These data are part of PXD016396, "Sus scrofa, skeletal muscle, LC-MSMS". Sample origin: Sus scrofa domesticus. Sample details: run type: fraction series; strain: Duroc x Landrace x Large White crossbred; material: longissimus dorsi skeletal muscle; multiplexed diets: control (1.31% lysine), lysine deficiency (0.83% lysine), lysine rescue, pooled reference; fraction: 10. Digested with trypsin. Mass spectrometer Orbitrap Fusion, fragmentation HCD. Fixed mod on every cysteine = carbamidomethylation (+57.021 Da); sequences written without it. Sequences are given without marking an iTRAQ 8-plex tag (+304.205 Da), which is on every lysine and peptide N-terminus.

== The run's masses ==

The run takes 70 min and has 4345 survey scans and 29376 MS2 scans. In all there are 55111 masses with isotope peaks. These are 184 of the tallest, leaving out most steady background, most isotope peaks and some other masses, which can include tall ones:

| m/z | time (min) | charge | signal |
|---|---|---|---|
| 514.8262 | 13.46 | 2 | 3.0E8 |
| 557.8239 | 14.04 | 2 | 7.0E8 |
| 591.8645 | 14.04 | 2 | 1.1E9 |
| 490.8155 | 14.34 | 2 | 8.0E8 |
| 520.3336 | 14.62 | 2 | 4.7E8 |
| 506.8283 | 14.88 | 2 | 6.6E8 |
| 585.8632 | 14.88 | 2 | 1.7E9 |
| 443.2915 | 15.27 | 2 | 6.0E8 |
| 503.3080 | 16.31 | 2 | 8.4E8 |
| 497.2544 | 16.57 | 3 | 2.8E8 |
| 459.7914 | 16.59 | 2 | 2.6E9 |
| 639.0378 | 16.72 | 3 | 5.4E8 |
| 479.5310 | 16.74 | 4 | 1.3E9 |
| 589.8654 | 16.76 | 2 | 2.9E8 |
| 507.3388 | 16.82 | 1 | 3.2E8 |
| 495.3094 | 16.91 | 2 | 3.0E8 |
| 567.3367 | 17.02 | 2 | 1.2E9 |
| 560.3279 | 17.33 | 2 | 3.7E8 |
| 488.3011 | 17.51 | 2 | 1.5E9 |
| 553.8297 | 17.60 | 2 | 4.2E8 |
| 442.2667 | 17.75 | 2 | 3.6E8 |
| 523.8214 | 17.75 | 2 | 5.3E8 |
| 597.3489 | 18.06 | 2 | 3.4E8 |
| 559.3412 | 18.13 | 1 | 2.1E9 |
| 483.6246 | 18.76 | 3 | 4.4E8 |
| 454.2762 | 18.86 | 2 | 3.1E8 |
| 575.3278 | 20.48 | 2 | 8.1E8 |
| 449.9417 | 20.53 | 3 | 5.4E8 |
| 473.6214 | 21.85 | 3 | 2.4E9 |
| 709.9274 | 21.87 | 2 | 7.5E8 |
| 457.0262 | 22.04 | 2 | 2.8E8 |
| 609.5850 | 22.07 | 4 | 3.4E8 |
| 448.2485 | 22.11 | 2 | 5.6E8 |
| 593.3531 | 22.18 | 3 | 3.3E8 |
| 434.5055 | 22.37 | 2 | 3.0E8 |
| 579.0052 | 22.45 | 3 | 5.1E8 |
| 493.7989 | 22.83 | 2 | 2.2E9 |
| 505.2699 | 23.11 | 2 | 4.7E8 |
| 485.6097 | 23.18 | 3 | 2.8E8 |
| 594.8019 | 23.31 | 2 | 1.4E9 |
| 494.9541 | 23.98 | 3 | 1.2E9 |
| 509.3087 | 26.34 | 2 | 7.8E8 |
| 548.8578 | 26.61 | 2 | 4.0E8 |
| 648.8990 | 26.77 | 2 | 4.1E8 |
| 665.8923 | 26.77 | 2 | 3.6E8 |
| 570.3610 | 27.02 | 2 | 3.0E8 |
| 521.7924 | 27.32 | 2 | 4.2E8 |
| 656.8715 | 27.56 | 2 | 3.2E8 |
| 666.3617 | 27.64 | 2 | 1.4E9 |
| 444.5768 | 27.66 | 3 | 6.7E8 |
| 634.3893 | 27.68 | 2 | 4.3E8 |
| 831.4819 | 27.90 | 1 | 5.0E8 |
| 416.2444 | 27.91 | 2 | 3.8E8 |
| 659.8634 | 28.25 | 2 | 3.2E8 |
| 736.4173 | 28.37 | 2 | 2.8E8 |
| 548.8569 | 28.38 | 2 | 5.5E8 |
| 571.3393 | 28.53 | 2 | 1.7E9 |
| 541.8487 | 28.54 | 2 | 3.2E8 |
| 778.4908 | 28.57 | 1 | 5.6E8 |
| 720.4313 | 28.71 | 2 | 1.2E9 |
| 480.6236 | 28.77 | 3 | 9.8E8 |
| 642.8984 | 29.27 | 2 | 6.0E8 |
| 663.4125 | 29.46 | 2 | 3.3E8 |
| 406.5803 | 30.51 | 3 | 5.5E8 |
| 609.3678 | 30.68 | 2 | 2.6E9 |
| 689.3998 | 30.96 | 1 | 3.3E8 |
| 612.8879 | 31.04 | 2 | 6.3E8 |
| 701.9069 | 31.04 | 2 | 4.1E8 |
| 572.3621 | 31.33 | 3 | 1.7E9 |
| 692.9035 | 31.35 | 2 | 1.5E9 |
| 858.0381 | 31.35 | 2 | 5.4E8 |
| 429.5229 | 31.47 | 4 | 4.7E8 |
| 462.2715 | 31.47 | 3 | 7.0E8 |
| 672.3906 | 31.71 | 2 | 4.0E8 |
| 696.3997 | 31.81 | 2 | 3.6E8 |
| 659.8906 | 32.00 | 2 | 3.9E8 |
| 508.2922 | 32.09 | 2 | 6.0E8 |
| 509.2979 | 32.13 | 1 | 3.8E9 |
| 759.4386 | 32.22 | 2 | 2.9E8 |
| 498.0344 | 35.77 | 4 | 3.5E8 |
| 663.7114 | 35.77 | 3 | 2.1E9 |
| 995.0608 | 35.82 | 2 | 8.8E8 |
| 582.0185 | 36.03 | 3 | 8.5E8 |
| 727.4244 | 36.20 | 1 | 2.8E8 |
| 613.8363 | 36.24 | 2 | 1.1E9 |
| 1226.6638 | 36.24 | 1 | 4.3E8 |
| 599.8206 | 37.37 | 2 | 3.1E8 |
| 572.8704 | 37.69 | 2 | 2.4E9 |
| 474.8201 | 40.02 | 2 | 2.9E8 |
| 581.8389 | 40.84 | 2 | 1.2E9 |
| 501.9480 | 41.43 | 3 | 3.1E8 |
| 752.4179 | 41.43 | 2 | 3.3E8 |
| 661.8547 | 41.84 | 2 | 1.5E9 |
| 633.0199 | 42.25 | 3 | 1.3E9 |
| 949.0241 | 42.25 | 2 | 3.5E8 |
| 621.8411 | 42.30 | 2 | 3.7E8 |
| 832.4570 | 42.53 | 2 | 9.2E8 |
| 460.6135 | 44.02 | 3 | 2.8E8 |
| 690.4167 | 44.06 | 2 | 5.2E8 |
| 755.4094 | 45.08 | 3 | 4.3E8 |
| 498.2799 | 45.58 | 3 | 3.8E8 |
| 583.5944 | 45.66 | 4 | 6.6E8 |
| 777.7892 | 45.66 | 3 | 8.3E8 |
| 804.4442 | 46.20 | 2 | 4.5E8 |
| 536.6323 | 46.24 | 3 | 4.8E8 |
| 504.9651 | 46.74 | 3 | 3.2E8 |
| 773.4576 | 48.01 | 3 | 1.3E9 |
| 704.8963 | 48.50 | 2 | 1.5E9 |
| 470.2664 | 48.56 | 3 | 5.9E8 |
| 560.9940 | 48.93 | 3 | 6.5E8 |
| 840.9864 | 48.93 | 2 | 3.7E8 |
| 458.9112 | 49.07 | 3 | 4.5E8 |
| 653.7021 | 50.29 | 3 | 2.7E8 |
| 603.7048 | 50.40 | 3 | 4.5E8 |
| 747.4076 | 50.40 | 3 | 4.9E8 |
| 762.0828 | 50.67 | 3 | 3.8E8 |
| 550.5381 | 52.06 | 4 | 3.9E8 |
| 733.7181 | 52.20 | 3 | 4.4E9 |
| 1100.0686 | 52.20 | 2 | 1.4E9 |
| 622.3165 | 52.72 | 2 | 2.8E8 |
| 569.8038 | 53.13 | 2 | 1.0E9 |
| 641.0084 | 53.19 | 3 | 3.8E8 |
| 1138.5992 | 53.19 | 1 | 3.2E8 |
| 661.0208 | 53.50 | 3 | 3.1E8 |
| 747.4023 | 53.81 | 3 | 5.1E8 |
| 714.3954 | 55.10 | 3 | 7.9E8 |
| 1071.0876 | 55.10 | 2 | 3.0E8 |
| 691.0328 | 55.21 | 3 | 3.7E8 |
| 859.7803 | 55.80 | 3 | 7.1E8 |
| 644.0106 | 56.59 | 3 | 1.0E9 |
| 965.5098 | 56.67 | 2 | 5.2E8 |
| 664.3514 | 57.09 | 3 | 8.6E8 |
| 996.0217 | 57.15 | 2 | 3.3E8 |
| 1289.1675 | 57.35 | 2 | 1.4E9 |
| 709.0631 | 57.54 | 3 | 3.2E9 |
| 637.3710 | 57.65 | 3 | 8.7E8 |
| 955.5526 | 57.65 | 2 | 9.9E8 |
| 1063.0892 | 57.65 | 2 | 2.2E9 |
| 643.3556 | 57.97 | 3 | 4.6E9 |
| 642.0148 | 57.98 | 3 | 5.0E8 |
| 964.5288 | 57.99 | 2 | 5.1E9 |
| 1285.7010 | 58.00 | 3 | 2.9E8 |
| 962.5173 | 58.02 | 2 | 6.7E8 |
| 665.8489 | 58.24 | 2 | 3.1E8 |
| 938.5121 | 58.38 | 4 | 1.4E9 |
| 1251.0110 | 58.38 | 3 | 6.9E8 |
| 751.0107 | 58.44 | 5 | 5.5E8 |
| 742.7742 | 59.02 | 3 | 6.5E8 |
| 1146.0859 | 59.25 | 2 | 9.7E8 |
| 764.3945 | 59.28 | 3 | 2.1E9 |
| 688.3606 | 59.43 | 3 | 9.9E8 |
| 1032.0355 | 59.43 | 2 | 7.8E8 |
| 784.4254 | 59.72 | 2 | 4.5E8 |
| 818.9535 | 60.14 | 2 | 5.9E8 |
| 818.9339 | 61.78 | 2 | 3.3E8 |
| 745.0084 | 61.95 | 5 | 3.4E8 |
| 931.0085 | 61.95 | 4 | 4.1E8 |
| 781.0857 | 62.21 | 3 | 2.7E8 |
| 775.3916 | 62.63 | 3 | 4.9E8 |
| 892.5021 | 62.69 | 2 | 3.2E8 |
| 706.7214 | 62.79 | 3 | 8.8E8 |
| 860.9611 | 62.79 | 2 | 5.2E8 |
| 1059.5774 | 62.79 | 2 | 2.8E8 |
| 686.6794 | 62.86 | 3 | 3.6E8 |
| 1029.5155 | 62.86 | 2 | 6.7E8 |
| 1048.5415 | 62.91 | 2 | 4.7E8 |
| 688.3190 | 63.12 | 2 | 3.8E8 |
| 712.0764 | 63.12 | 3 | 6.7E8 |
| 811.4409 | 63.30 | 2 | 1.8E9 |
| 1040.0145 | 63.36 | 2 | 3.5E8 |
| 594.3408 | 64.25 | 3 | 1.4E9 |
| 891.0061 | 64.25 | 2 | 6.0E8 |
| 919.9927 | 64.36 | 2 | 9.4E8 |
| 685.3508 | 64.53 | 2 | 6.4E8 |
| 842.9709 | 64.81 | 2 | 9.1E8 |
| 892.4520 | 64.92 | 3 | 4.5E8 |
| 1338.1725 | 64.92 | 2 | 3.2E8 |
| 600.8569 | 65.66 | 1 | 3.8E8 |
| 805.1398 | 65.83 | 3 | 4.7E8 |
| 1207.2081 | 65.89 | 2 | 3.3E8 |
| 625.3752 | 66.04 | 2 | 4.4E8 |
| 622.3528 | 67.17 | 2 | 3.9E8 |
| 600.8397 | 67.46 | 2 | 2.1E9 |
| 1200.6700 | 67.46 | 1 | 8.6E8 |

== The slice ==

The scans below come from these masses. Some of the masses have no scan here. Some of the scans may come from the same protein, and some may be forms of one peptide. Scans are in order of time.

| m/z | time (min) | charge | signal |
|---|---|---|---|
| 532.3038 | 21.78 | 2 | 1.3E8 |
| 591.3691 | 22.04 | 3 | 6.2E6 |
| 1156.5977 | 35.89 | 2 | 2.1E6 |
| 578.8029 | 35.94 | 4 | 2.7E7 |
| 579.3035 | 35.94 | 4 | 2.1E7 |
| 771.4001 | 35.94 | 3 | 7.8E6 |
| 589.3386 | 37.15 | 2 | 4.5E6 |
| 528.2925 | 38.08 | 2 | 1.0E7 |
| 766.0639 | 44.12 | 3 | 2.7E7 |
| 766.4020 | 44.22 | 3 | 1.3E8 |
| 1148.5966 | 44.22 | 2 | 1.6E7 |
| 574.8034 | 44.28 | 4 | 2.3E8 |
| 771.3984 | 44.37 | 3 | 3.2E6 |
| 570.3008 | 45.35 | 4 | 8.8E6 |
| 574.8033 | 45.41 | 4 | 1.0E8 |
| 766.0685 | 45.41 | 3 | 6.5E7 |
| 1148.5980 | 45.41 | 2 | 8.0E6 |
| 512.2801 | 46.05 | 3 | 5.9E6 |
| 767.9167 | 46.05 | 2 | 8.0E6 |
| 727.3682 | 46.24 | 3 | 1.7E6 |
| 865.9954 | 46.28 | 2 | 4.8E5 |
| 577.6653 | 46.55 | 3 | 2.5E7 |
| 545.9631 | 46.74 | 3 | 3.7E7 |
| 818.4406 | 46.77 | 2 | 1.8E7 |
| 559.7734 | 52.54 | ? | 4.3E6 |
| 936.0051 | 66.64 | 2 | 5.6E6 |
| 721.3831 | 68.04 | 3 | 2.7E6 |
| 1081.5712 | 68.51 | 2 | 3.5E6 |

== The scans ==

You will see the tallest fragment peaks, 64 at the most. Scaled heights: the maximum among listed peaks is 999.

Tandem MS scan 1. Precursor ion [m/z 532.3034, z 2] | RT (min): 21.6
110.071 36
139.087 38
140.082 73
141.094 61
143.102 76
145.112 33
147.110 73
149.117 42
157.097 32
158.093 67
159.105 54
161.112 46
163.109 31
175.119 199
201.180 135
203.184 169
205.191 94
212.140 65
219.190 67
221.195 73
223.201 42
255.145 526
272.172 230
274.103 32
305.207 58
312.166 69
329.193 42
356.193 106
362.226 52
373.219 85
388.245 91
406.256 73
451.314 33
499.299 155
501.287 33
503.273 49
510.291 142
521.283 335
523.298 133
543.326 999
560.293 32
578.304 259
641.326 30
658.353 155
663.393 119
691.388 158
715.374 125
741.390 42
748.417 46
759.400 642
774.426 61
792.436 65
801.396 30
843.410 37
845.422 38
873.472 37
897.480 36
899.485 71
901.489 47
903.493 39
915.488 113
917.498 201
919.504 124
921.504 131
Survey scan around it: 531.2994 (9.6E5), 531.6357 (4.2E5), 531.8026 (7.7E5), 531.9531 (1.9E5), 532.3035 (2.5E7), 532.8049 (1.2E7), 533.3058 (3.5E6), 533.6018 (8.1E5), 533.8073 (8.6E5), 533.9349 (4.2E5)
Sequence: TN(deam)GITPR
Assignment confidence: confident
Other contenders: -
Peaks accounted for:
- y1-NH3, 158.093
- y1, 175.119
- y2-NH3, 255.145
- y2, 272.172
- y3-NH3, 356.193
- y3, 373.219
- b1, 406.256
- b2-H2O, 503.273
- b2, 521.283
- parent-H2O^2, 523.298
- y5, 543.326
- b3-H2O, 560.293
- b3, 578.304
- y6-NH3, 641.326
- y6, 658.353
- a4, 663.393
- b4, 691.388
- b5-H2O, 774.426
- b5, 792.436

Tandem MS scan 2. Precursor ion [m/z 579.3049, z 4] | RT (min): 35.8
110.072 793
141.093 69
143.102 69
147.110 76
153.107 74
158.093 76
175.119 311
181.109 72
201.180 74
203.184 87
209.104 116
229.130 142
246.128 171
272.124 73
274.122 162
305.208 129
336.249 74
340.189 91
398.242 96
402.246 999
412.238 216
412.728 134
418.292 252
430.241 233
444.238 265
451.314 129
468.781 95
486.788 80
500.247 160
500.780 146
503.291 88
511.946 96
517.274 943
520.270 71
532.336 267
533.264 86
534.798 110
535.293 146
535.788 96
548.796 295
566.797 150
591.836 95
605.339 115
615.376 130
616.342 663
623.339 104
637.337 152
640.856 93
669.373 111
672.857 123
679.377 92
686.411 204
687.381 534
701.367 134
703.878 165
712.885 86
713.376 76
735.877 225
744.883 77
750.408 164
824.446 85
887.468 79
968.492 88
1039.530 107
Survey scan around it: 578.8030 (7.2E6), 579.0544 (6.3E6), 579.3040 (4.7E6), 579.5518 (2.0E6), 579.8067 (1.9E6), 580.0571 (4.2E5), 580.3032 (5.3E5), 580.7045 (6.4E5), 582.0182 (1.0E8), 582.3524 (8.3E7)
Sequence: INM(ox)AHLCIAGSHAVN(deam)GVAR with an M+2 precursor
Assignment confidence: fairly confident
Other contenders: -
Peaks accounted for:
- imm H, 110.072
- y1-NH3, 158.093
- y1, 175.119
- AH-CO internal, 181.109
- AH internal, 209.104
- y2-NH3, 229.130
- LC-CO internal, 246.128
- VN(deam)G internal, 272.124
- LC internal, 274.122
- y4, 402.246
- y8^2, 412.728
- b1, 418.292
- b5^2, 444.238
- y5-NH3, 500.247
- b6^2, 500.780
- y5, 517.274
- y11^2, 520.270
- b2, 532.336
- b3-CH4SO, 615.376
- y6, 616.342
- b8^2, 637.337
- b9^2, 672.857
- b3, 679.377
- b4-CH4SO, 686.411
- y7, 687.381
- b10^2, 701.367
- y14^2, 713.376
- b11-H2O^2, 735.877
- b11^2, 744.883
- b4, 750.408
- y8, 824.446
- b5, 887.468
- y10, 968.492
- y11, 1039.530

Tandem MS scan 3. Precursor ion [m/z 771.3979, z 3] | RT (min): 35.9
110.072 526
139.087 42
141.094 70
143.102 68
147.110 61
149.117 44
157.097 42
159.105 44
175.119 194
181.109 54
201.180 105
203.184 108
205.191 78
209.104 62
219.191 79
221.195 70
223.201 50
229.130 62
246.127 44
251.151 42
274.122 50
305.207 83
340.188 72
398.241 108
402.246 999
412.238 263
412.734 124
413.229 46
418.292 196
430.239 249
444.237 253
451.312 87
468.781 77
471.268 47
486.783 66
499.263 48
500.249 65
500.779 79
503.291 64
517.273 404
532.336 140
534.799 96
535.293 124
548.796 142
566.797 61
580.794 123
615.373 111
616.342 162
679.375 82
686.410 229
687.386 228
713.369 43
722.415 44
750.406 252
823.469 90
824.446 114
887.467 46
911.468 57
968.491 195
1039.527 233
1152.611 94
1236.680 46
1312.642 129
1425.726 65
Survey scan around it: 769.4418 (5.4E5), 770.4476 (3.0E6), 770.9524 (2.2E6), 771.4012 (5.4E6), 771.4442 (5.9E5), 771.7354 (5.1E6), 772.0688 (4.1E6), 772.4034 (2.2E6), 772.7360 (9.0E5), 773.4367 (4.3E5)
Sequence: INM(ox)AHLCIAGSHAVN(deam)GVAR
Assignment confidence: confident
Other contenders: -
Peaks accounted for:
- imm H, 110.072
- GV internal, 157.097
- y1, 175.119
- AH-CO internal, 181.109
- AH internal, 209.104
- y2-NH3, 229.130
- LC-CO internal, 246.127
- HL internal, 251.151
- LC internal, 274.122
- y4, 402.246
- b1, 418.292
- b5^2, 444.237
- y5-NH3, 500.249
- b6^2, 500.779
- y5, 517.273
- b2, 532.336
- b7^2, 580.794
- b3-CH4SO, 615.373
- y6, 616.342
- b3, 679.375
- b4-CH4SO, 686.410
- y7, 687.386
- y14^2, 713.369
- a4, 722.415
- b4, 750.406
- b5-CH4SO, 823.469
- y8, 824.446
- b5, 887.467
- y9, 911.468
- y10, 968.491
- y11, 1039.527
- y12, 1152.611
- y13, 1312.642
- y14, 1425.726

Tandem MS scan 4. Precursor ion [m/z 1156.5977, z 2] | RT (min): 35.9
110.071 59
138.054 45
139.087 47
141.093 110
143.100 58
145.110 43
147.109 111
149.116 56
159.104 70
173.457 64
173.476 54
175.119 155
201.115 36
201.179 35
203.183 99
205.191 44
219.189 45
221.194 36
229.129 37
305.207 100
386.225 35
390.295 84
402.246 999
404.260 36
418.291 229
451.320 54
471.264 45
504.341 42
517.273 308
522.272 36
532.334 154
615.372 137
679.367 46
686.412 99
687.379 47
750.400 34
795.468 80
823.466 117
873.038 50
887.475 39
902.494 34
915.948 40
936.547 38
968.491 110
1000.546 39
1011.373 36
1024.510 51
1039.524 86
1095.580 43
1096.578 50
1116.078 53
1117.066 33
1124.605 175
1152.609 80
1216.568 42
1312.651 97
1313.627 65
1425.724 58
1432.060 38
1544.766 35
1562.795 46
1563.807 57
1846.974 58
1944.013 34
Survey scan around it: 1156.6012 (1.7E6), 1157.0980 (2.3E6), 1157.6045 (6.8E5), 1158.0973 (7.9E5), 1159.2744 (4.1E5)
Same neutral mass as scan 3, in a different charge state and at about the same time. Shared peaks include scan 3's y4, y5, y7, y10, y11, y12, y13 and y14.
Sequence: INM(ox)AHLCIAGSHAVN(deam)GVAR
Assignment confidence: confident
Other contenders: -
Peaks accounted for:
- imm H, 110.071
- y1, 175.119
- y2-NH3, 229.129
- a1, 390.295
- y4, 402.246
- b1, 418.291
- a2, 504.341
- y5, 517.273
- b2, 532.334
- b3-CH4SO, 615.372
- b3, 679.367
- b4-CH4SO, 686.412
- y7, 687.379
- b4, 750.400
- b5, 887.475
- y10, 968.491
- b6, 1000.546
- y11, 1039.524
- parent-CH4SO^2, 1124.605
- y12, 1152.609
- y13, 1312.651
- y14, 1425.724
- y15-H2O, 1544.766
- y15, 1562.795
- y15 M+1, 1563.807

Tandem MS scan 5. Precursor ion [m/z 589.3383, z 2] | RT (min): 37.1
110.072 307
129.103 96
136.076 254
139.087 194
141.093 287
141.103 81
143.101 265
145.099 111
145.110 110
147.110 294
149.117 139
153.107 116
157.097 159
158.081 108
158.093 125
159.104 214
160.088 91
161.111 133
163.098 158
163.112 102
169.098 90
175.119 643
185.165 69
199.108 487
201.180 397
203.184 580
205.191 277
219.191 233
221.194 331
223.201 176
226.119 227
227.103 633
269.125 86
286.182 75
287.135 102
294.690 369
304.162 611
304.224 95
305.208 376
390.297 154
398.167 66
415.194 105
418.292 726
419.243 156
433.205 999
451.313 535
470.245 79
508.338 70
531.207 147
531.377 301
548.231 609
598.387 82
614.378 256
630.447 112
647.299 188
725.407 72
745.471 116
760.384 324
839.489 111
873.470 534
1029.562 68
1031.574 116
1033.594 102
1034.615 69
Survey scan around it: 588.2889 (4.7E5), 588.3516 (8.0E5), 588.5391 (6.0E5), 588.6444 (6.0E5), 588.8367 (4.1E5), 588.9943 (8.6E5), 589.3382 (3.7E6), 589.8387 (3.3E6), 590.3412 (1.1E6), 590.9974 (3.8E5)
Sequence: ILVDEER
Assignment confidence: confident
Other contenders: -
Peaks accounted for:
- y1-NH3, 158.093
- y1, 175.119
- y2-NH3, 287.135
- y2, 304.162
- a1, 390.297
- y3-H2O, 415.194
- b1, 418.292
- y3, 433.205
- y4-NH3, 531.207
- b2, 531.377
- y4, 548.231
- b3, 630.447
- y5, 647.299
- b4, 745.471
- y6, 760.384

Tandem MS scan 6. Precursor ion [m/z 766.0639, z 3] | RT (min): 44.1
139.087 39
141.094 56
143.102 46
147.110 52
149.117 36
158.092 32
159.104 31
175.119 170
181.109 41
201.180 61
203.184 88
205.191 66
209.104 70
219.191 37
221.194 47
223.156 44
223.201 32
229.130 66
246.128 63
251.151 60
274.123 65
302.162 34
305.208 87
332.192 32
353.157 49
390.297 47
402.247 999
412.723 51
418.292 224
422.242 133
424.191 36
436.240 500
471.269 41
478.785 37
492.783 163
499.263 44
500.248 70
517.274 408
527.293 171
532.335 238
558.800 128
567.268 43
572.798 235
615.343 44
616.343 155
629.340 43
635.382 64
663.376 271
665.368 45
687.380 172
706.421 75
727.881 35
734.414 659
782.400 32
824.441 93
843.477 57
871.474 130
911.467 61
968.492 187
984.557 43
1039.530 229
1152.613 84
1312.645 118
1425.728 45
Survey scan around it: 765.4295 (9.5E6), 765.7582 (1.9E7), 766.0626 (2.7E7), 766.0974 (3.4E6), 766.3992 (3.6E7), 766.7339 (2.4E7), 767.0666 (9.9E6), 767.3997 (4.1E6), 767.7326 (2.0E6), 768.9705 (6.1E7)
Relative to scan 3, this peptide measures about 16.00 Da lighter. The peaks in common include that scan's y7, y8, y9, y10, y11, y12, y13 and y14. Shifted by that mass, divided by the ion's charge: that scan's b3 to 663.376, b4 to 734.414, b5 to 871.474, b5^2 to 436.240, b6^2 to 492.783.
Sequence: INMAHLCIAGSHAVN(deam)GVAR
Assignment confidence: confident
Other contenders: -
Peaks accounted for:
- y1-NH3, 158.092
- y1, 175.119
- AH-CO internal, 181.109
- AH internal, 209.104
- HL-CO internal, 223.156
- y2-NH3, 229.130
- LC-CO internal, 246.128
- HL internal, 251.151
- LC internal, 274.123
- AGSH internal, 353.157
- a1, 390.297
- y4, 402.247
- y8^2, 412.723
- b1, 418.292
- b5^2, 436.240
- b6^2, 492.783
- y5-NH3, 500.248
- y5, 517.274
- b2, 532.335
- b7^2, 572.798
- y6, 616.343
- b8^2, 629.340
- a3, 635.382
- b3, 663.376
- y7, 687.380
- a4, 706.421
- b11-H2O^2, 727.881
- b4, 734.414
- y8, 824.441
- a5, 843.477
- b5, 871.474
- y9, 911.467
- y10, 968.492
- b6, 984.557
- y11, 1039.530
- y12, 1152.613
- y13, 1312.645
- y14, 1425.728

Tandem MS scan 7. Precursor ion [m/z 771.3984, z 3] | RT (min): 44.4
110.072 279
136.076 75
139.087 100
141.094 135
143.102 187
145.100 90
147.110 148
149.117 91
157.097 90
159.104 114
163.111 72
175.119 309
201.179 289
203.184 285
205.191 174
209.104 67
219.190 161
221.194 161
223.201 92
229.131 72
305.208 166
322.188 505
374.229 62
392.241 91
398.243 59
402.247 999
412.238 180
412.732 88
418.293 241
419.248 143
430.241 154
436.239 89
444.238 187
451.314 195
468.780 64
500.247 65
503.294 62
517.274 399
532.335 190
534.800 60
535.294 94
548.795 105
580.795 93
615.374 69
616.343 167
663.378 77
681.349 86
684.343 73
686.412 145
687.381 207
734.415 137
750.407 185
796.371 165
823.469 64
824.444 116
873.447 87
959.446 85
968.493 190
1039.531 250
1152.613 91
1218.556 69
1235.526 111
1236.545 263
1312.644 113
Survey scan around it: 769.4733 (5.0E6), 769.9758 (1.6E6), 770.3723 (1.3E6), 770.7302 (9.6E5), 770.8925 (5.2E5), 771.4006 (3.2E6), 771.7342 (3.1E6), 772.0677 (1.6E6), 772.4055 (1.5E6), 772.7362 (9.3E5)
Same precursor as scan 3, but 9 min later. A modification may sit on another residue here, which would move the fragments between the two sites. Recurring here: scan 3's y5, y6, y7, y8, y10, y11, y12 and y13.
Sequence: INMAH(ox)LCIAGSHAVN(deam)GVAR
Assignment confidence: tentative
Other contenders: INM(ox)AHLCIAGSHAVN(deam)GVAR [tentative]
Localization is not certain.
Peaks accounted for, assuming the first:
- imm H, 110.072
- GV internal, 157.097
- y1, 175.119
- HA internal, 209.104
- y2-NH3, 229.131
- y4, 402.247
- b1, 418.293
- b5^2, 444.238
- y5-NH3, 500.247
- y5, 517.274
- b2, 532.335
- b7^2, 580.795
- y6, 616.343
- b3, 663.378
- y7, 687.381
- b4, 734.415
- y8, 824.444
- y10, 968.493
- y11, 1039.531
- y12, 1152.613
- y13, 1312.644

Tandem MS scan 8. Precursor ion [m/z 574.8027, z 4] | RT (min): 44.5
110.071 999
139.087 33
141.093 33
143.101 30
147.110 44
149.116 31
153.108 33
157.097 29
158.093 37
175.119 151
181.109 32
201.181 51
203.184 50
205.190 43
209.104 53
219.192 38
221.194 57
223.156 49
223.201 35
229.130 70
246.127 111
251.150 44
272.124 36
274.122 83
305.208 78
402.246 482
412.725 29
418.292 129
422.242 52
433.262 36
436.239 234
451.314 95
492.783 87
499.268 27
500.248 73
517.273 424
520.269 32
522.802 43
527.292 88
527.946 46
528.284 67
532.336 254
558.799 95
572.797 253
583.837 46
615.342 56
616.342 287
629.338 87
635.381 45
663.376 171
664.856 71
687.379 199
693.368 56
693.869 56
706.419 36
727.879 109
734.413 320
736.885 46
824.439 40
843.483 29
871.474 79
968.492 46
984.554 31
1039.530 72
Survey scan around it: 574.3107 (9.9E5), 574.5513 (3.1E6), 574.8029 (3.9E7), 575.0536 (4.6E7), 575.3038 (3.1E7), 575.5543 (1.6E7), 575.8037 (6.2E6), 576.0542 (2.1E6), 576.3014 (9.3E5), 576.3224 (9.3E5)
The same neutral mass as scan 6, in a different charge state and at about the same time. Recurring here: scan 6's y4, y5, y6, y7, y8, y8^2, y10 and y11.
Sequence: INMAHLCIAGSHAVN(deam)GVAR
Assignment confidence: confident
Other contenders: -
Peaks accounted for:
- imm H, 110.071
- GV internal, 157.097
- y1-NH3, 158.093
- y1, 175.119
- AH-CO internal, 181.109
- AH internal, 209.104
- HL-CO internal, 223.156
- y2-NH3, 229.130
- LC-CO internal, 246.127
- HL internal, 251.150
- VN(deam)G internal, 272.124
- LC internal, 274.122
- y4, 402.246
- y8^2, 412.725
- b1, 418.292
- b5^2, 436.239
- b6^2, 492.783
- y5-NH3, 500.248
- y5, 517.273
- y11^2, 520.269
- b2, 532.336
- b7^2, 572.797
- y6, 616.342
- b8^2, 629.338
- a3, 635.381
- b3, 663.376
- b9^2, 664.856
- y7, 687.379
- b10^2, 693.368
- b10^2 M+1, 693.869
- a4, 706.419
- b11-H2O^2, 727.879
- b4, 734.413
- b11^2, 736.885
- y8, 824.439
- a5, 843.483
- b5, 871.474
- y10, 968.492
- b6, 984.554
- y11, 1039.530

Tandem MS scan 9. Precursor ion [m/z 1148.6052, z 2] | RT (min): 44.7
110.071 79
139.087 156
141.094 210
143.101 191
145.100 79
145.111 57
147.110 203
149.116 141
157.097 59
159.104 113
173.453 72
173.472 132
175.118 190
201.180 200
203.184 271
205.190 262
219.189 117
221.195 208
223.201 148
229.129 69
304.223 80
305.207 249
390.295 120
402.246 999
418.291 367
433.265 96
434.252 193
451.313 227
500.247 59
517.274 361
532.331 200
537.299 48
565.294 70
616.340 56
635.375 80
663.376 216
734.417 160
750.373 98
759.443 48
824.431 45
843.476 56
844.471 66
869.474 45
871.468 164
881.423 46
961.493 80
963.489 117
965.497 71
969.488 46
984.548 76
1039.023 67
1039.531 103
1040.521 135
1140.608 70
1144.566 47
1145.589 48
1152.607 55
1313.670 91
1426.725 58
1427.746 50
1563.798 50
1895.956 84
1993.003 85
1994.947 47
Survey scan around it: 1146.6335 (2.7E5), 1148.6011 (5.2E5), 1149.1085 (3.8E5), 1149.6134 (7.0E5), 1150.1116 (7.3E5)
Same neutral mass as scan 8, at another charge and at about the same time. The peaks in common include that scan's b5, b6, y1, y4, y5, y6, y8 and y11.
Sequence: INMAHLCIAGSHAVN(deam)GVAR
Assignment confidence: confident
Other contenders: -
Peaks accounted for:
- imm H, 110.071
- GV internal, 157.097
- y1, 175.118
- y2-NH3, 229.129
- a1, 390.295
- y4, 402.246
- b1, 418.291
- y5-NH3, 500.247
- y5, 517.274
- b2, 532.331
- y6, 616.340
- a3, 635.375
- b3, 663.376
- b4, 734.417
- y8, 824.431
- a5, 843.476
- b5, 871.468
- b6, 984.548
- y11, 1039.531
- y12, 1152.607

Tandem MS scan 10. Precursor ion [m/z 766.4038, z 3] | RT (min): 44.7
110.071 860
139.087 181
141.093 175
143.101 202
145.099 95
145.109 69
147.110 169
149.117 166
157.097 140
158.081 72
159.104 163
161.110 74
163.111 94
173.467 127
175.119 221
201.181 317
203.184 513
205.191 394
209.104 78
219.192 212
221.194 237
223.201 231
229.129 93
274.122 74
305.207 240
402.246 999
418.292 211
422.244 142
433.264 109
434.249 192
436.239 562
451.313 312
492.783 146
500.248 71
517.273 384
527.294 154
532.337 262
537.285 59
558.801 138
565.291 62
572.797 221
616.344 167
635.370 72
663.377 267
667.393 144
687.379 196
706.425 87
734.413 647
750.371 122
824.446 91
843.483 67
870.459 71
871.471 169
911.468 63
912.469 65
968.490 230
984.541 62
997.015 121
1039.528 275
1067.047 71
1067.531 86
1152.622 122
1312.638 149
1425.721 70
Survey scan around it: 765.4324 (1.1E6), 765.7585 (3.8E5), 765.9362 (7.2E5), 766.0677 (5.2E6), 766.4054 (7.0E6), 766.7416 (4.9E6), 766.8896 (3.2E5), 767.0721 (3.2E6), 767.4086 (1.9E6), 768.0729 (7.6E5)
Sequence: INMAHLCIAGSHAVN(deam)GVAR with an M+1 precursor
Assignment confidence: fairly confident
Other contenders: -
Peaks accounted for:
- imm H, 110.071
- GV internal, 157.097
- y1, 175.119
- AH internal, 209.104
- y2-NH3, 229.129
- LC internal, 274.122
- y4, 402.246
- b1, 418.292
- b5^2, 436.239
- b6^2, 492.783
- y5-NH3, 500.248
- y5, 517.273
- b2, 532.337
- b7^2, 572.797
- y6, 616.344
- b3, 663.377
- y7, 687.379
- a4, 706.425
- b4, 734.413
- y8, 824.446
- a5, 843.483
- b5, 871.471
- y9, 911.468
- y9 M+1, 912.469
- y10, 968.490
- b6, 984.541
- y11, 1039.528
- y12, 1152.622
- y13, 1312.638
- y14, 1425.721

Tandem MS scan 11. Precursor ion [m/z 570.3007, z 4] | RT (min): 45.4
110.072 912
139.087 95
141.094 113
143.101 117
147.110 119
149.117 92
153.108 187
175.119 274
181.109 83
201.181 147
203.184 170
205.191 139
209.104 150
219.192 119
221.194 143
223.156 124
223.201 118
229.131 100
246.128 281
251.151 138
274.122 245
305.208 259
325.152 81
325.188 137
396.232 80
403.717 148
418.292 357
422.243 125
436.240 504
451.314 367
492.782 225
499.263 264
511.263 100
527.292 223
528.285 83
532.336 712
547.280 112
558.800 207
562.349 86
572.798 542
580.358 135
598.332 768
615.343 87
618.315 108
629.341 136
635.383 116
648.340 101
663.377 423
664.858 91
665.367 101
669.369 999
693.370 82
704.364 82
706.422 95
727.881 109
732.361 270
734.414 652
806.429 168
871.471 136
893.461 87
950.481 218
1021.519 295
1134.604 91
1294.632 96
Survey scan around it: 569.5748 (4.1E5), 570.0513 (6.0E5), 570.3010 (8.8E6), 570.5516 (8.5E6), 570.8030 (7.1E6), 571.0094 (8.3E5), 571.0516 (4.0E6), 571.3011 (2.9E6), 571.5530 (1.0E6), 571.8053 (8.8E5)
Relative to scan 6, this peptide measures about 18.00 Da lighter. Recurring here: that scan's b3, b4, b5, b5^2, b6^2, b7^2, b8^2 and y1. Moved by the same mass, divided by the ion's charge: scan 6's y6 to 598.332, y7 to 669.369, y8 to 806.429, y8^2 to 403.717, y9 to 893.461.
Sequence: INMAHLCIAGSHAVN(-nh3)GVAR
Assignment confidence: leaning
Other contenders: -
Peaks accounted for:
- imm H, 110.072
- y1, 175.119
- AH-CO internal, 181.109
- AH internal, 209.104
- HL-CO internal, 223.156
- y2-NH3, 229.131
- LC-CO internal, 246.128
- HL internal, 251.151
- LC internal, 274.122
- AVN(-nh3)G internal, 325.152
- y8^2, 403.717
- b1, 418.292
- b5^2, 436.240
- b6^2, 492.782
- y5, 499.263
- y11^2, 511.263
- b2, 532.336
- y12-H2O^2, 558.800
- b7^2, 572.798
- y6, 598.332
- b8^2, 629.341
- a3, 635.383
- b3, 663.377
- b9^2, 664.858
- y7, 669.369
- b10^2, 693.370
- y14^2, 704.364
- a4, 706.422
- b11-H2O^2, 727.881
- b4, 734.414
- y8, 806.429
- b5, 871.471
- y9, 893.461
- y10, 950.481
- y11, 1021.519
- y12, 1134.604
- y13, 1294.632

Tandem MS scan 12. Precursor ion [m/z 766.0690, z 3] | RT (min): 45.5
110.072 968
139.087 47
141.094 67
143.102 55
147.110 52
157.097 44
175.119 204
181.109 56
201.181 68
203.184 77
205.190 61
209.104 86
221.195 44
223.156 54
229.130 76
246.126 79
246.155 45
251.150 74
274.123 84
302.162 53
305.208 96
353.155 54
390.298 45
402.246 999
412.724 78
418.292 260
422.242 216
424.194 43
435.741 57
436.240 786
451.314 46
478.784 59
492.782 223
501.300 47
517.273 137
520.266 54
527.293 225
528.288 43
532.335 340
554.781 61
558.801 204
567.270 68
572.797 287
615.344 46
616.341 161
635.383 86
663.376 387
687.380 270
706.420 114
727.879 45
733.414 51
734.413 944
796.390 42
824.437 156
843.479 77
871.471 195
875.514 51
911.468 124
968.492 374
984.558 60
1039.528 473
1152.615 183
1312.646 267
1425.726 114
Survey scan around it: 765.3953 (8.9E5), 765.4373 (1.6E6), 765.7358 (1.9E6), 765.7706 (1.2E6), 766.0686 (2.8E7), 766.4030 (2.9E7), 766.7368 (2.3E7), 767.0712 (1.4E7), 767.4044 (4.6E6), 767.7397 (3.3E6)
Same neutral mass as scan 8, at another charge. Recurring here: that scan's y5, y6, y7, y8, y8^2, y10, y11 and y11^2.
Sequence: INMAHLCIAGSHAVN(deam)GVAR
Assignment confidence: confident
Other contenders: -
Peaks accounted for:
- imm H, 110.072
- GV internal, 157.097
- y1, 175.119
- AH-CO internal, 181.109
- AH internal, 209.104
- HL-CO internal, 223.156
- y2-NH3, 229.130
- LC-CO internal, 246.126
- y2, 246.155
- HL internal, 251.150
- LC internal, 274.123
- AGSH internal, 353.155
- a1, 390.298
- y4, 402.246
- y8^2, 412.724
- b1, 418.292
- b5^2, 436.240
- b6^2, 492.782
- y5, 517.273
- y11^2, 520.266
- b2, 532.335
- b7^2, 572.797
- y6, 616.341
- a3, 635.383
- b3, 663.376
- y7, 687.380
- a4, 706.420
- b11-H2O^2, 727.879
- b4, 734.413
- y8, 824.437
- a5, 843.479
- b5, 871.471
- y9, 911.468
- y10, 968.492
- b6, 984.558
- y11, 1039.528
- y12, 1152.615
- y13, 1312.646
- y14, 1425.726

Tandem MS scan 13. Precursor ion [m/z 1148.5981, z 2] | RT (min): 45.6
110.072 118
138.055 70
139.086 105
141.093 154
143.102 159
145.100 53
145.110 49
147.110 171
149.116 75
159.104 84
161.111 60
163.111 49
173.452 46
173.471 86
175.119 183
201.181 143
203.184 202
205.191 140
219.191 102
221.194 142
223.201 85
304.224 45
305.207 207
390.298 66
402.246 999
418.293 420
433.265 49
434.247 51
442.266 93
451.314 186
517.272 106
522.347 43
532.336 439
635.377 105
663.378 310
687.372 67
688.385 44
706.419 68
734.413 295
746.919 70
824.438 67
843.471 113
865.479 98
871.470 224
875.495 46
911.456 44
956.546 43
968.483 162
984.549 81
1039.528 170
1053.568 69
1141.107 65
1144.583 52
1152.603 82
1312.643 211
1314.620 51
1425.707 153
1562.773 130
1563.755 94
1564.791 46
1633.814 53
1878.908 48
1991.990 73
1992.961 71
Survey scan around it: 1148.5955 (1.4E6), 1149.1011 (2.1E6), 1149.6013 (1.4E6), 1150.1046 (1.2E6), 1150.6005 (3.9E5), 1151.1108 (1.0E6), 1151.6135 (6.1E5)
The same neutral mass as scan 8, in a different charge state. Recurring here: scan 8's b6, y1, y4, y5, y7, y8, y10 and y11.
Sequence: INMAHLCIAGSHAVN(deam)GVAR
Assignment confidence: confident
Other contenders: -
Peaks accounted for:
- imm H, 110.072
- y1, 175.119
- a1, 390.298
- y4, 402.246
- b1, 418.293
- y5, 517.272
- b2, 532.336
- a3, 635.377
- b3, 663.378
- y7, 687.372
- a4, 706.419
- b4, 734.413
- y8, 824.438
- a5, 843.471
- b5, 871.470
- y9, 911.456
- y10, 968.483
- b6, 984.549
- y11, 1039.528
- b7, 1144.583
- y12, 1152.603
- y13, 1312.643
- y14, 1425.707
- y15, 1562.773
- y16, 1633.814
- y18, 1878.908

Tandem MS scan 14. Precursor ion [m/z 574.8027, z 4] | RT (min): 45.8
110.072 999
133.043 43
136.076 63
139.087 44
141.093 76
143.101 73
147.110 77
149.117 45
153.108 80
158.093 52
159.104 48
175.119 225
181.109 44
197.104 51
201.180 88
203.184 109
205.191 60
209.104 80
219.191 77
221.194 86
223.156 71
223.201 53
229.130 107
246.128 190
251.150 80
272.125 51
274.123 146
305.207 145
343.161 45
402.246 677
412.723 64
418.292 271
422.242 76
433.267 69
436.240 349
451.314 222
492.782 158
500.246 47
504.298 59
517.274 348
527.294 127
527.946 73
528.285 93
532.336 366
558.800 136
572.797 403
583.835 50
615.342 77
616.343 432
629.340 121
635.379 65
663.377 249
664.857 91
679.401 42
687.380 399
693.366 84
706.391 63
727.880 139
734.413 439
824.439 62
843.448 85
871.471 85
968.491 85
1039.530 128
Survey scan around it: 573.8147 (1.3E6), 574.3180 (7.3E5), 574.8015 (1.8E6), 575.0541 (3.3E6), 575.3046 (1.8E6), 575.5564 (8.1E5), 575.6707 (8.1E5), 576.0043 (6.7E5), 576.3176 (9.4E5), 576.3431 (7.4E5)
The same precursor as scan 8. Recurring here: that scan's y4, y5, y6, y7, y8, y8^2, y10 and y11.
Sequence: INMAHLCIAGSHAVN(deam)GVAR
Assignment confidence: confident
Other contenders: -
Peaks accounted for:
- imm H, 110.072
- imm C(cam), 133.043
- y1-NH3, 158.093
- y1, 175.119
- AH-CO internal, 181.109
- AH internal, 209.104
- HL-CO internal, 223.156
- y2-NH3, 229.130
- LC-CO internal, 246.128
- HL internal, 251.150
- VN(deam)G internal, 272.125
- LC internal, 274.123
- AVN(deam)G internal, 343.161
- y4, 402.246
- y8^2, 412.723
- b1, 418.292
- b5^2, 436.240
- b6^2, 492.782
- y5-NH3, 500.246
- y5, 517.274
- b2, 532.336
- b7^2, 572.797
- y6, 616.343
- b8^2, 629.340
- a3, 635.379
- b3, 663.377
- b9^2, 664.857
- y7, 687.380
- b10^2, 693.366
- b11-H2O^2, 727.880
- b4, 734.413
- y8, 824.439
- b5, 871.471
- y10, 968.491
- y11, 1039.530

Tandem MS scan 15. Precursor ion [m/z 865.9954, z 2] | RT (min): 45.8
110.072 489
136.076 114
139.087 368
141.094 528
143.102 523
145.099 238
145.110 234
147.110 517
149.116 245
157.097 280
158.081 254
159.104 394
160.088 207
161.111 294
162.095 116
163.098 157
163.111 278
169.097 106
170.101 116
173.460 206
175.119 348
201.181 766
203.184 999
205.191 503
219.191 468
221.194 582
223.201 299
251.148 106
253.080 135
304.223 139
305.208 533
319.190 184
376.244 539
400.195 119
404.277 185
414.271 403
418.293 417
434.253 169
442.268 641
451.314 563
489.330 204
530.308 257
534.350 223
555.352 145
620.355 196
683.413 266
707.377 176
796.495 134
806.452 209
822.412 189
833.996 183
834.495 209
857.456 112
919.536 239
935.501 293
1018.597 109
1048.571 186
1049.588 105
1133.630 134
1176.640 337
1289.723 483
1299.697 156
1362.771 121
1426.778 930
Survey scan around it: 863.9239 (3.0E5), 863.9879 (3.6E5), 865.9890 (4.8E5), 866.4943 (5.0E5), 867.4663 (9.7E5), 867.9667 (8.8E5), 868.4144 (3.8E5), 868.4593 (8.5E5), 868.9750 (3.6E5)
Sequence: HLQIIYEINQR
Assignment confidence: confident
Other contenders: -
Peaks accounted for:
- imm H, 110.072
- imm Y, 136.076
- y1, 175.119
- y3-NH3, 400.195
- a1, 414.271
- b1, 442.268
- y4, 530.308
- b2, 555.352
- b3, 683.413
- b4, 796.495
- y6, 822.412
- y7, 935.501
- y8, 1048.571
- y9, 1176.640
- y10, 1289.723

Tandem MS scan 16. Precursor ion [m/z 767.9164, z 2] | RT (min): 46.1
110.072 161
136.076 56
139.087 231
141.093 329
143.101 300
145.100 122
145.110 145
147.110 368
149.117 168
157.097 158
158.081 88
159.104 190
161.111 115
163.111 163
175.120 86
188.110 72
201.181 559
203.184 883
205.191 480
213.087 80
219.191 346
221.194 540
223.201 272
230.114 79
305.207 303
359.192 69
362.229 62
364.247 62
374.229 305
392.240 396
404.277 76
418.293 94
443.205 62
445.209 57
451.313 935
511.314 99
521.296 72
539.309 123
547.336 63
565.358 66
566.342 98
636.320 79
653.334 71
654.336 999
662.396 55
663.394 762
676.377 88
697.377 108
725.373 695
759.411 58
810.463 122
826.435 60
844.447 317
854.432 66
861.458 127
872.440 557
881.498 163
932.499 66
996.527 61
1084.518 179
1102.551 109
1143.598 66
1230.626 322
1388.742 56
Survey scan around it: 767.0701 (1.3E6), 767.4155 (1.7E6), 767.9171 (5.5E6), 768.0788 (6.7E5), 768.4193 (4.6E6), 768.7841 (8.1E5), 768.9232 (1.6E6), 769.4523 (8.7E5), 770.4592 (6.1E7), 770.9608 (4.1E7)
Sequence: SFDAFPDK
Assignment confidence: confident
Other contenders: -
Peaks accounted for:
- a1, 364.247
- b1, 392.240
- y1, 451.313
- a2, 511.314
- b2-H2O, 521.296
- b2, 539.309
- y2, 566.342
- b3-H2O, 636.320
- b3, 654.336
- y3, 663.394
- a4, 697.377
- b4, 725.373
- y4, 810.463
- a5, 844.447
- b5-H2O, 854.432
- b5, 872.440
- y5, 881.498
- y6, 996.527
- b7, 1084.518
- y7, 1143.598

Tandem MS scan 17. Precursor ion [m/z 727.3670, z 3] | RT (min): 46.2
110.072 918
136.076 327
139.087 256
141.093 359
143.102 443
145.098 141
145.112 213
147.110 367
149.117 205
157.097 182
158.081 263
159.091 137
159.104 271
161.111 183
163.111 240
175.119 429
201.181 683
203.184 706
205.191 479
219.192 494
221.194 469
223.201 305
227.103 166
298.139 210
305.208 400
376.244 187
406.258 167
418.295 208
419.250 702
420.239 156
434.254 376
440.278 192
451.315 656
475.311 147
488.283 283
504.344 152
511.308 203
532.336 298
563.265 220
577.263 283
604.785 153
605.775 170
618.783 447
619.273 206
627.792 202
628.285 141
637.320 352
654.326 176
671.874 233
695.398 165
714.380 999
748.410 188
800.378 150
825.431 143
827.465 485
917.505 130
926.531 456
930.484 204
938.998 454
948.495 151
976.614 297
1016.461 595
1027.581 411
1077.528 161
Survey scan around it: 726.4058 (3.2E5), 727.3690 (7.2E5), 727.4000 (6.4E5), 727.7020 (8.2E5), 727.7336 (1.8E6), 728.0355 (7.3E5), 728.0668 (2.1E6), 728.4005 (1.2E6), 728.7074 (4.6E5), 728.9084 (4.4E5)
Sequence: TCAYTN(deam)HTVLPEALER
Assignment confidence: confident
Other contenders: -
Peaks accounted for:
- imm H, 110.072
- imm Y, 136.076
- y1, 175.119
- PEA internal, 298.139
- b1, 406.258
- y4, 488.283
- b7^2, 577.263
- b8-H2O^2, 618.783
- b8-NH3^2, 619.273
- b8^2, 627.792
- b3, 637.320
- y6, 714.380
- y7, 827.465
- y8, 926.531
- b6, 1016.461
- y9, 1027.581

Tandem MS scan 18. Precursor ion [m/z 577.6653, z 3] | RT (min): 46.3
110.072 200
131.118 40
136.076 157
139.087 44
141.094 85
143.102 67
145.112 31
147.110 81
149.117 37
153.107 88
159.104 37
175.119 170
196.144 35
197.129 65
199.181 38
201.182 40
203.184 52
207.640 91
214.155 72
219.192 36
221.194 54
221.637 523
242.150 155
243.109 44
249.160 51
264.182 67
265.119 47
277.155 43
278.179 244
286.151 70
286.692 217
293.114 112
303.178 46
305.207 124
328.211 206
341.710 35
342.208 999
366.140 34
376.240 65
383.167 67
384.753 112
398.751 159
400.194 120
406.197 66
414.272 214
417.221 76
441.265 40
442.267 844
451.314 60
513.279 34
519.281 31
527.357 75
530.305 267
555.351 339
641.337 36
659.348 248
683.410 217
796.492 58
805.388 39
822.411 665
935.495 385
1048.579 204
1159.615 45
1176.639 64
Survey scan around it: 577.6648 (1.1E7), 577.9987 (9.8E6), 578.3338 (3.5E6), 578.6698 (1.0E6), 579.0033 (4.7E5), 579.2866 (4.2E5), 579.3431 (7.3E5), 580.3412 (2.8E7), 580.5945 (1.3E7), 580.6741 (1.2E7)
The same neutral mass as scan 15, in a different charge state. The peaks in common include scan 15's b3, b4, y1, y4, y6, y7, y8 and y9.
Sequence: HLQIIYEINQR
Assignment confidence: confident
Other contenders: -
Peaks accounted for:
- imm H, 110.072
- imm Y, 136.076
- y1, 175.119
- LQ-CO internal, 214.155
- b1^2, 221.637
- LQ internal, 242.150
- NQ internal, 243.109
- IY-CO internal, 249.160
- YE-CO internal, 265.119
- IY internal, 277.155
- b2^2, 278.179
- y2-NH3, 286.151
- YE internal, 293.114
- y2, 303.178
- b3^2, 342.208
- b4^2, 398.751
- y3-NH3, 400.194
- IYE internal, 406.197
- y3, 417.221
- b1, 442.267
- y4-NH3, 513.279
- IIYE internal, 519.281
- a2, 527.357
- y4, 530.305
- b2, 555.351
- y5-H2O, 641.337
- y5, 659.348
- b3, 683.410
- b4, 796.492
- y6-NH3, 805.388
- y6, 822.411
- y7, 935.495
- y8, 1048.579
- y9-NH3, 1159.615
- y9, 1176.639

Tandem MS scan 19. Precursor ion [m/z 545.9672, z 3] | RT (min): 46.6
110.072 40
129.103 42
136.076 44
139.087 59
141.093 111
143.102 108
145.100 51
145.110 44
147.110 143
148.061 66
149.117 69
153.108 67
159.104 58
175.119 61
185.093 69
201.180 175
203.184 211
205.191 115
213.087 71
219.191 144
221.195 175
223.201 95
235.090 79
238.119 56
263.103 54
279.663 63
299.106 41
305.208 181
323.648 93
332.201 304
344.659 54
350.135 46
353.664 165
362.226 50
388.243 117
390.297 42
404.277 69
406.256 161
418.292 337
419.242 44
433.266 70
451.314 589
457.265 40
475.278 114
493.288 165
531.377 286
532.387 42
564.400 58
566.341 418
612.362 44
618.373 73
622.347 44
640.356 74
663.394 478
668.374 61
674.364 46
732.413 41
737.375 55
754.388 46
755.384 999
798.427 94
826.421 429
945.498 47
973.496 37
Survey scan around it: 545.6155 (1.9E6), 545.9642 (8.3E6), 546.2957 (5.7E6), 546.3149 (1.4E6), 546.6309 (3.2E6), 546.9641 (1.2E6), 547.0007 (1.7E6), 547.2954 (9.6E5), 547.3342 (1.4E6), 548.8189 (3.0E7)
Compared with scan 16, this peptide measures about 101.06 Da heavier. Recurring here: that scan's y1, y2 and y3. Moved by the same mass: that scan's b1 to 493.288 (b2 here), b2 to 640.356 (b3 here), b3 to 755.384 (b4 here), b4 to 826.421 (b5 here), b5 to 973.496 (b6 here).
Sequence: TSFDAFPDK
Assignment confidence: confident
Other contenders: -
Peaks accounted for:
- PD-CO internal, 185.093
- PD internal, 213.087
- FD internal, 263.103
- y3^2, 332.201
- SFD internal, 350.135
- b1, 406.256
- y1, 451.314
- b2-H2O, 475.278
- b2, 493.288
- y2, 566.341
- a3, 612.362
- b3-H2O, 622.347
- b3, 640.356
- y3, 663.394
- b4-H2O, 737.375
- b4, 755.384
- a5, 798.427
- b5, 826.421
- a6, 945.498
- b6, 973.496

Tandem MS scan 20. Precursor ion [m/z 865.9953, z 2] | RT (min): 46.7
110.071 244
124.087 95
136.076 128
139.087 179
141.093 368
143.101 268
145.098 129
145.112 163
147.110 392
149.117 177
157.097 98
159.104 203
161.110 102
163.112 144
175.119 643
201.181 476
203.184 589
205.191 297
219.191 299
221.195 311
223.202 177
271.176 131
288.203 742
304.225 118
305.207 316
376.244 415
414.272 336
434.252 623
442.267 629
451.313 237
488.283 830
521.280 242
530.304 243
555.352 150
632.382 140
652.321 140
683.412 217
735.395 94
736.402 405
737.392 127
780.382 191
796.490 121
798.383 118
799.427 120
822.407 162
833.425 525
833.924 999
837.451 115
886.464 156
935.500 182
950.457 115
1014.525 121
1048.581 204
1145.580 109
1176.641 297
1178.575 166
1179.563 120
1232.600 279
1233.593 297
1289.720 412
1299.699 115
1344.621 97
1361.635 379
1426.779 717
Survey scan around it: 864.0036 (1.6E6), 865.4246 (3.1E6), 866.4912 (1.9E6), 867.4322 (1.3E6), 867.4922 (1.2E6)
The same precursor as scan 15. The peaks in common include that scan's b4, y1, y4, y6, y7, y8, y9 and y10.
Sequence: HLQIIYEINQR
Assignment confidence: confident
Other contenders: -
Peaks accounted for:
- imm H, 110.071
- imm Y, 136.076
- y1, 175.119
- a1, 414.272
- b1, 442.267
- y4, 530.304
- b2, 555.352
- b3, 683.412
- b4, 796.490
- y6, 822.407
- y7, 935.500
- y8, 1048.581
- y9, 1176.641
- y10, 1289.720

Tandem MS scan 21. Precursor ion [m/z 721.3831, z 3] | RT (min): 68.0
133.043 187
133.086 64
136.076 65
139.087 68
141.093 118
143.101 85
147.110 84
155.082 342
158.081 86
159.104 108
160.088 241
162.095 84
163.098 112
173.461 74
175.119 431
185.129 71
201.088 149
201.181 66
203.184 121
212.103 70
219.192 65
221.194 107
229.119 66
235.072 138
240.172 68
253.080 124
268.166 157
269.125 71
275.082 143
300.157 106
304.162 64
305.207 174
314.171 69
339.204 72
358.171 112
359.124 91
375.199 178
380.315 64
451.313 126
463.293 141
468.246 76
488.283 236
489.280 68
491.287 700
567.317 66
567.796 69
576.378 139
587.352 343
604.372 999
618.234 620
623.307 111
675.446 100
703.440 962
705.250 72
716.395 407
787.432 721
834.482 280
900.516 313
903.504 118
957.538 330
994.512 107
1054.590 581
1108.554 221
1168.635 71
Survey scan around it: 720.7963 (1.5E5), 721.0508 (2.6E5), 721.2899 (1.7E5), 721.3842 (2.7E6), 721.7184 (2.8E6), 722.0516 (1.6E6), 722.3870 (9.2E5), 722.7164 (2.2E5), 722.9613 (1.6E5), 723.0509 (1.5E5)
Sequence: WLVMCNPGLAEVIAER
Assignment confidence: confident
Other contenders: -
Peaks accounted for:
- imm C(cam), 133.043
- PG internal, 155.082
- y1, 175.119
- LA internal, 185.129
- AE internal, 201.088
- NP internal, 212.103
- EV internal, 229.119
- PGL internal, 268.166
- NPG internal, 269.125
- CN internal, 275.082
- AEV internal, 300.157
- y2, 304.162
- LAE internal, 314.171
- PGLA internal, 339.204
- y3-NH3, 358.171
- y3, 375.199
- a1, 463.293
- PGLAE internal, 468.246
- y4, 488.283
- b1, 491.287
- PGLAEV internal, 567.317
- a2, 576.378
- y5, 587.352
- b2, 604.372
- a3, 675.446
- b3, 703.440
- y6, 716.395
- y7, 787.432
- b4, 834.482
- y8, 900.516
- y9, 957.538
- b5, 994.512
- y10, 1054.590
- b6, 1108.554
- y11, 1168.635

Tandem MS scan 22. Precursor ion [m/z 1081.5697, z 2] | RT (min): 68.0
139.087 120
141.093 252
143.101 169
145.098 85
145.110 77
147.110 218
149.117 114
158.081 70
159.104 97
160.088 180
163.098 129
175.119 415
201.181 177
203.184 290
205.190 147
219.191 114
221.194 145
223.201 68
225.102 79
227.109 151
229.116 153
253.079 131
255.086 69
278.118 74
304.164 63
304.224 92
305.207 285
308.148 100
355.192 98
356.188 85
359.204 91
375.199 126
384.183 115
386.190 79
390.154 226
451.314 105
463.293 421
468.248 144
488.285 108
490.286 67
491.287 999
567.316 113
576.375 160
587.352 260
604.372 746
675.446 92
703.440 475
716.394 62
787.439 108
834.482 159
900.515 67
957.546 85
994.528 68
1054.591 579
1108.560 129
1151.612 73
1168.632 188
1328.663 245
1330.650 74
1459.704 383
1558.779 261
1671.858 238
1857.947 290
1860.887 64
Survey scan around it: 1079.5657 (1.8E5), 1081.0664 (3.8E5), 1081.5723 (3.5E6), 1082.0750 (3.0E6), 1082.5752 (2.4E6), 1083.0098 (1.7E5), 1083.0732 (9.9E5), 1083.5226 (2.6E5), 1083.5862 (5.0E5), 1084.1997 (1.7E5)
The same neutral mass as scan 21, at another charge and at about the same time. The peaks in common include that scan's y3, y4, y5, y6, y8, y9, y10 and y11.
Sequence: WLVMCNPGLAEVIAER
Assignment confidence: confident
Other contenders: -
Peaks accounted for:
- y1, 175.119
- y2, 304.164
- y3, 375.199
- a1, 463.293
- PGLAE internal, 468.248
- y4, 488.285
- b1, 491.287
- PGLAEV internal, 567.316
- y5, 587.352
- b2, 604.372
- a3, 675.446
- b3, 703.440
- y6, 716.394
- b4, 834.482
- y8, 900.515
- y9, 957.546
- y10, 1054.591
- b6, 1108.560
- y11-NH3, 1151.612
- y11, 1168.632
- y12, 1328.663
- y13, 1459.704
- y14, 1558.779
- y15, 1671.858

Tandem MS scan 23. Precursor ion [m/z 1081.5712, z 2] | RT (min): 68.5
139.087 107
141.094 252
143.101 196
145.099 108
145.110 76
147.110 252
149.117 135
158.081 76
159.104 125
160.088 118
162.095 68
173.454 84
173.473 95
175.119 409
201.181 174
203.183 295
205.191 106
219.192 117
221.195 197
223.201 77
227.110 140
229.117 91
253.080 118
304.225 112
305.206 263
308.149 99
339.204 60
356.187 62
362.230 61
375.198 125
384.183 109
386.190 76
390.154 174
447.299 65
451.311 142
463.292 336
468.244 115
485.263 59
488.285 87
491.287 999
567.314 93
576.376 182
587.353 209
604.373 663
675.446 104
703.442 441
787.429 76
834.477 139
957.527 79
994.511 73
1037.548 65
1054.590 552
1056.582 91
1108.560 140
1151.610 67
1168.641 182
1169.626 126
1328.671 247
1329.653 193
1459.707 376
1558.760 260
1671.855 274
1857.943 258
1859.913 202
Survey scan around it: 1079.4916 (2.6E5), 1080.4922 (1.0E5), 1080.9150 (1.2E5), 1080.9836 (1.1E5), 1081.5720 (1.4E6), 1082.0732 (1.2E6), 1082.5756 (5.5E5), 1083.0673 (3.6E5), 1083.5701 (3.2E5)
Same neutral mass as scan 21, at another charge and at about the same time. Shared peaks include scan 21's y1, y3, y4, y5, y7, y9, y10 and y11.
Sequence: WLVMCNPGLAEVIAER
Assignment confidence: confident
Other contenders: -
Peaks accounted for:
- y1, 175.119
- EV internal, 229.117
- PGLA internal, 339.204
- y3, 375.198
- a1, 463.292
- PGLAE internal, 468.244
- y4, 488.285
- b1, 491.287
- PGLAEV internal, 567.314
- a2, 576.376
- y5, 587.353
- b2, 604.373
- a3, 675.446
- b3, 703.442
- y7, 787.429
- b4, 834.477
- y9, 957.527
- b5, 994.511
- y10-NH3, 1037.548
- y10, 1054.590
- b6, 1108.560
- y11-NH3, 1151.610
- y11, 1168.641
- y12, 1328.671
- y13, 1459.707
- y14, 1558.760
- y15, 1671.855

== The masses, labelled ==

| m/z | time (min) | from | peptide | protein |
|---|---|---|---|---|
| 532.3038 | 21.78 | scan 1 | TN(deam)GITPR | Alpha-1,4 glucan phosphorylase (A0A8D2C2H4) |
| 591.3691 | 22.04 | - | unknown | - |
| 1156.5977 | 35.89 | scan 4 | INM(ox)AHLCIAGSHAVN(deam)GVAR | Alpha-1,4 glucan phosphorylase (A0A8D2C2H4) |
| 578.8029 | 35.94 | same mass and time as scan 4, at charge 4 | INM(ox)AHLCIAGSHAVN(deam)GVAR | Alpha-1,4 glucan phosphorylase (A0A8D2C2H4) |
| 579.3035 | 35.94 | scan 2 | INM(ox)AHLCIAGSHAVN(deam)GVAR with an M+2 precursor | Alpha-1,4 glucan phosphorylase (A0A8D2C2H4) |
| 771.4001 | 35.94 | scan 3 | INM(ox)AHLCIAGSHAVN(deam)GVAR | Alpha-1,4 glucan phosphorylase (A0A8D2C2H4) |
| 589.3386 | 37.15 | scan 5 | ILVDEER | Alpha-1,4 glucan phosphorylase (A0A8D2C2H4) |
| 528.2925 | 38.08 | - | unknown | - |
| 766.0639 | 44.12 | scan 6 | INMAHLCIAGSHAVN(deam)GVAR | Alpha-1,4 glucan phosphorylase (A0A8D2C2H4) |
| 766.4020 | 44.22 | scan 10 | INMAHLCIAGSHAVN(deam)GVAR with an M+1 precursor | Alpha-1,4 glucan phosphorylase (A0A8D2C2H4) |
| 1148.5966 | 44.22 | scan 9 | INMAHLCIAGSHAVN(deam)GVAR | Alpha-1,4 glucan phosphorylase (A0A8D2C2H4) |
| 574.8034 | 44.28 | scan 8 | INMAHLCIAGSHAVN(deam)GVAR | Alpha-1,4 glucan phosphorylase (A0A8D2C2H4) |
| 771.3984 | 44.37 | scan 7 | INMAH(ox)LCIAGSHAVN(deam)GVAR (site uncertain) | Alpha-1,4 glucan phosphorylase (A0A8D2C2H4) |
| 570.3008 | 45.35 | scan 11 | INMAHLCIAGSHAVN(-nh3)GVAR (uncertain) | Alpha-1,4 glucan phosphorylase (A0A8D2C2H4), if the peptide is right |
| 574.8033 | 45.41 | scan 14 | INMAHLCIAGSHAVN(deam)GVAR | Alpha-1,4 glucan phosphorylase (A0A8D2C2H4) |
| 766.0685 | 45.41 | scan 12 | INMAHLCIAGSHAVN(deam)GVAR | Alpha-1,4 glucan phosphorylase (A0A8D2C2H4) |
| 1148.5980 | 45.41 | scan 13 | INMAHLCIAGSHAVN(deam)GVAR | Alpha-1,4 glucan phosphorylase (A0A8D2C2H4) |
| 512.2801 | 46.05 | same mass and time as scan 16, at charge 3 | SFDAFPDK | Alpha-1,4 glucan phosphorylase (A0A8D2C2H4) |
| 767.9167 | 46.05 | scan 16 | SFDAFPDK | Alpha-1,4 glucan phosphorylase (A0A8D2C2H4) |
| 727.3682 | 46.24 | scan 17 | TCAYTN(deam)HTVLPEALER | Alpha-1,4 glucan phosphorylase (A0A8D2C2H4) |
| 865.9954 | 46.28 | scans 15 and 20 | HLQIIYEINQR | Alpha-1,4 glucan phosphorylase (A0A8D2C2H4) |
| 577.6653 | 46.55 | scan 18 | HLQIIYEINQR | Alpha-1,4 glucan phosphorylase (A0A8D2C2H4) |
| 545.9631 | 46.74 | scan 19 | TSFDAFPDK | Alpha-1,4 glucan phosphorylase (A0A8D2C2H4) |
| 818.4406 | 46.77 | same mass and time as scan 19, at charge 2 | TSFDAFPDK | Alpha-1,4 glucan phosphorylase (A0A8D2C2H4) |
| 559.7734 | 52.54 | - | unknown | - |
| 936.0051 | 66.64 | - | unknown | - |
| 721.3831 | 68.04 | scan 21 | WLVMCNPGLAEVIAER | Alpha-1,4 glucan phosphorylase (A0A8D2C2H4) |
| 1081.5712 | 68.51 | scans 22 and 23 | WLVMCNPGLAEVIAER | Alpha-1,4 glucan phosphorylase (A0A8D2C2H4) |

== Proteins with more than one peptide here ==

- Scans 1, 2, 3, 4, 5, 6, 7, 8, 9, 10, 12, 13, 14, 15, 16, 17, 18, 19, 20, 21, 22 and 23: 8 peptides of Alpha-1,4 glucan phosphorylase (A0A8D2C2H4). These scans cover residues 852-860, 880-886, 899-914, 927-937, 967-985, 1011-1017 and 1019-1034 of its 1369 residues. Scan 11 may belong here too.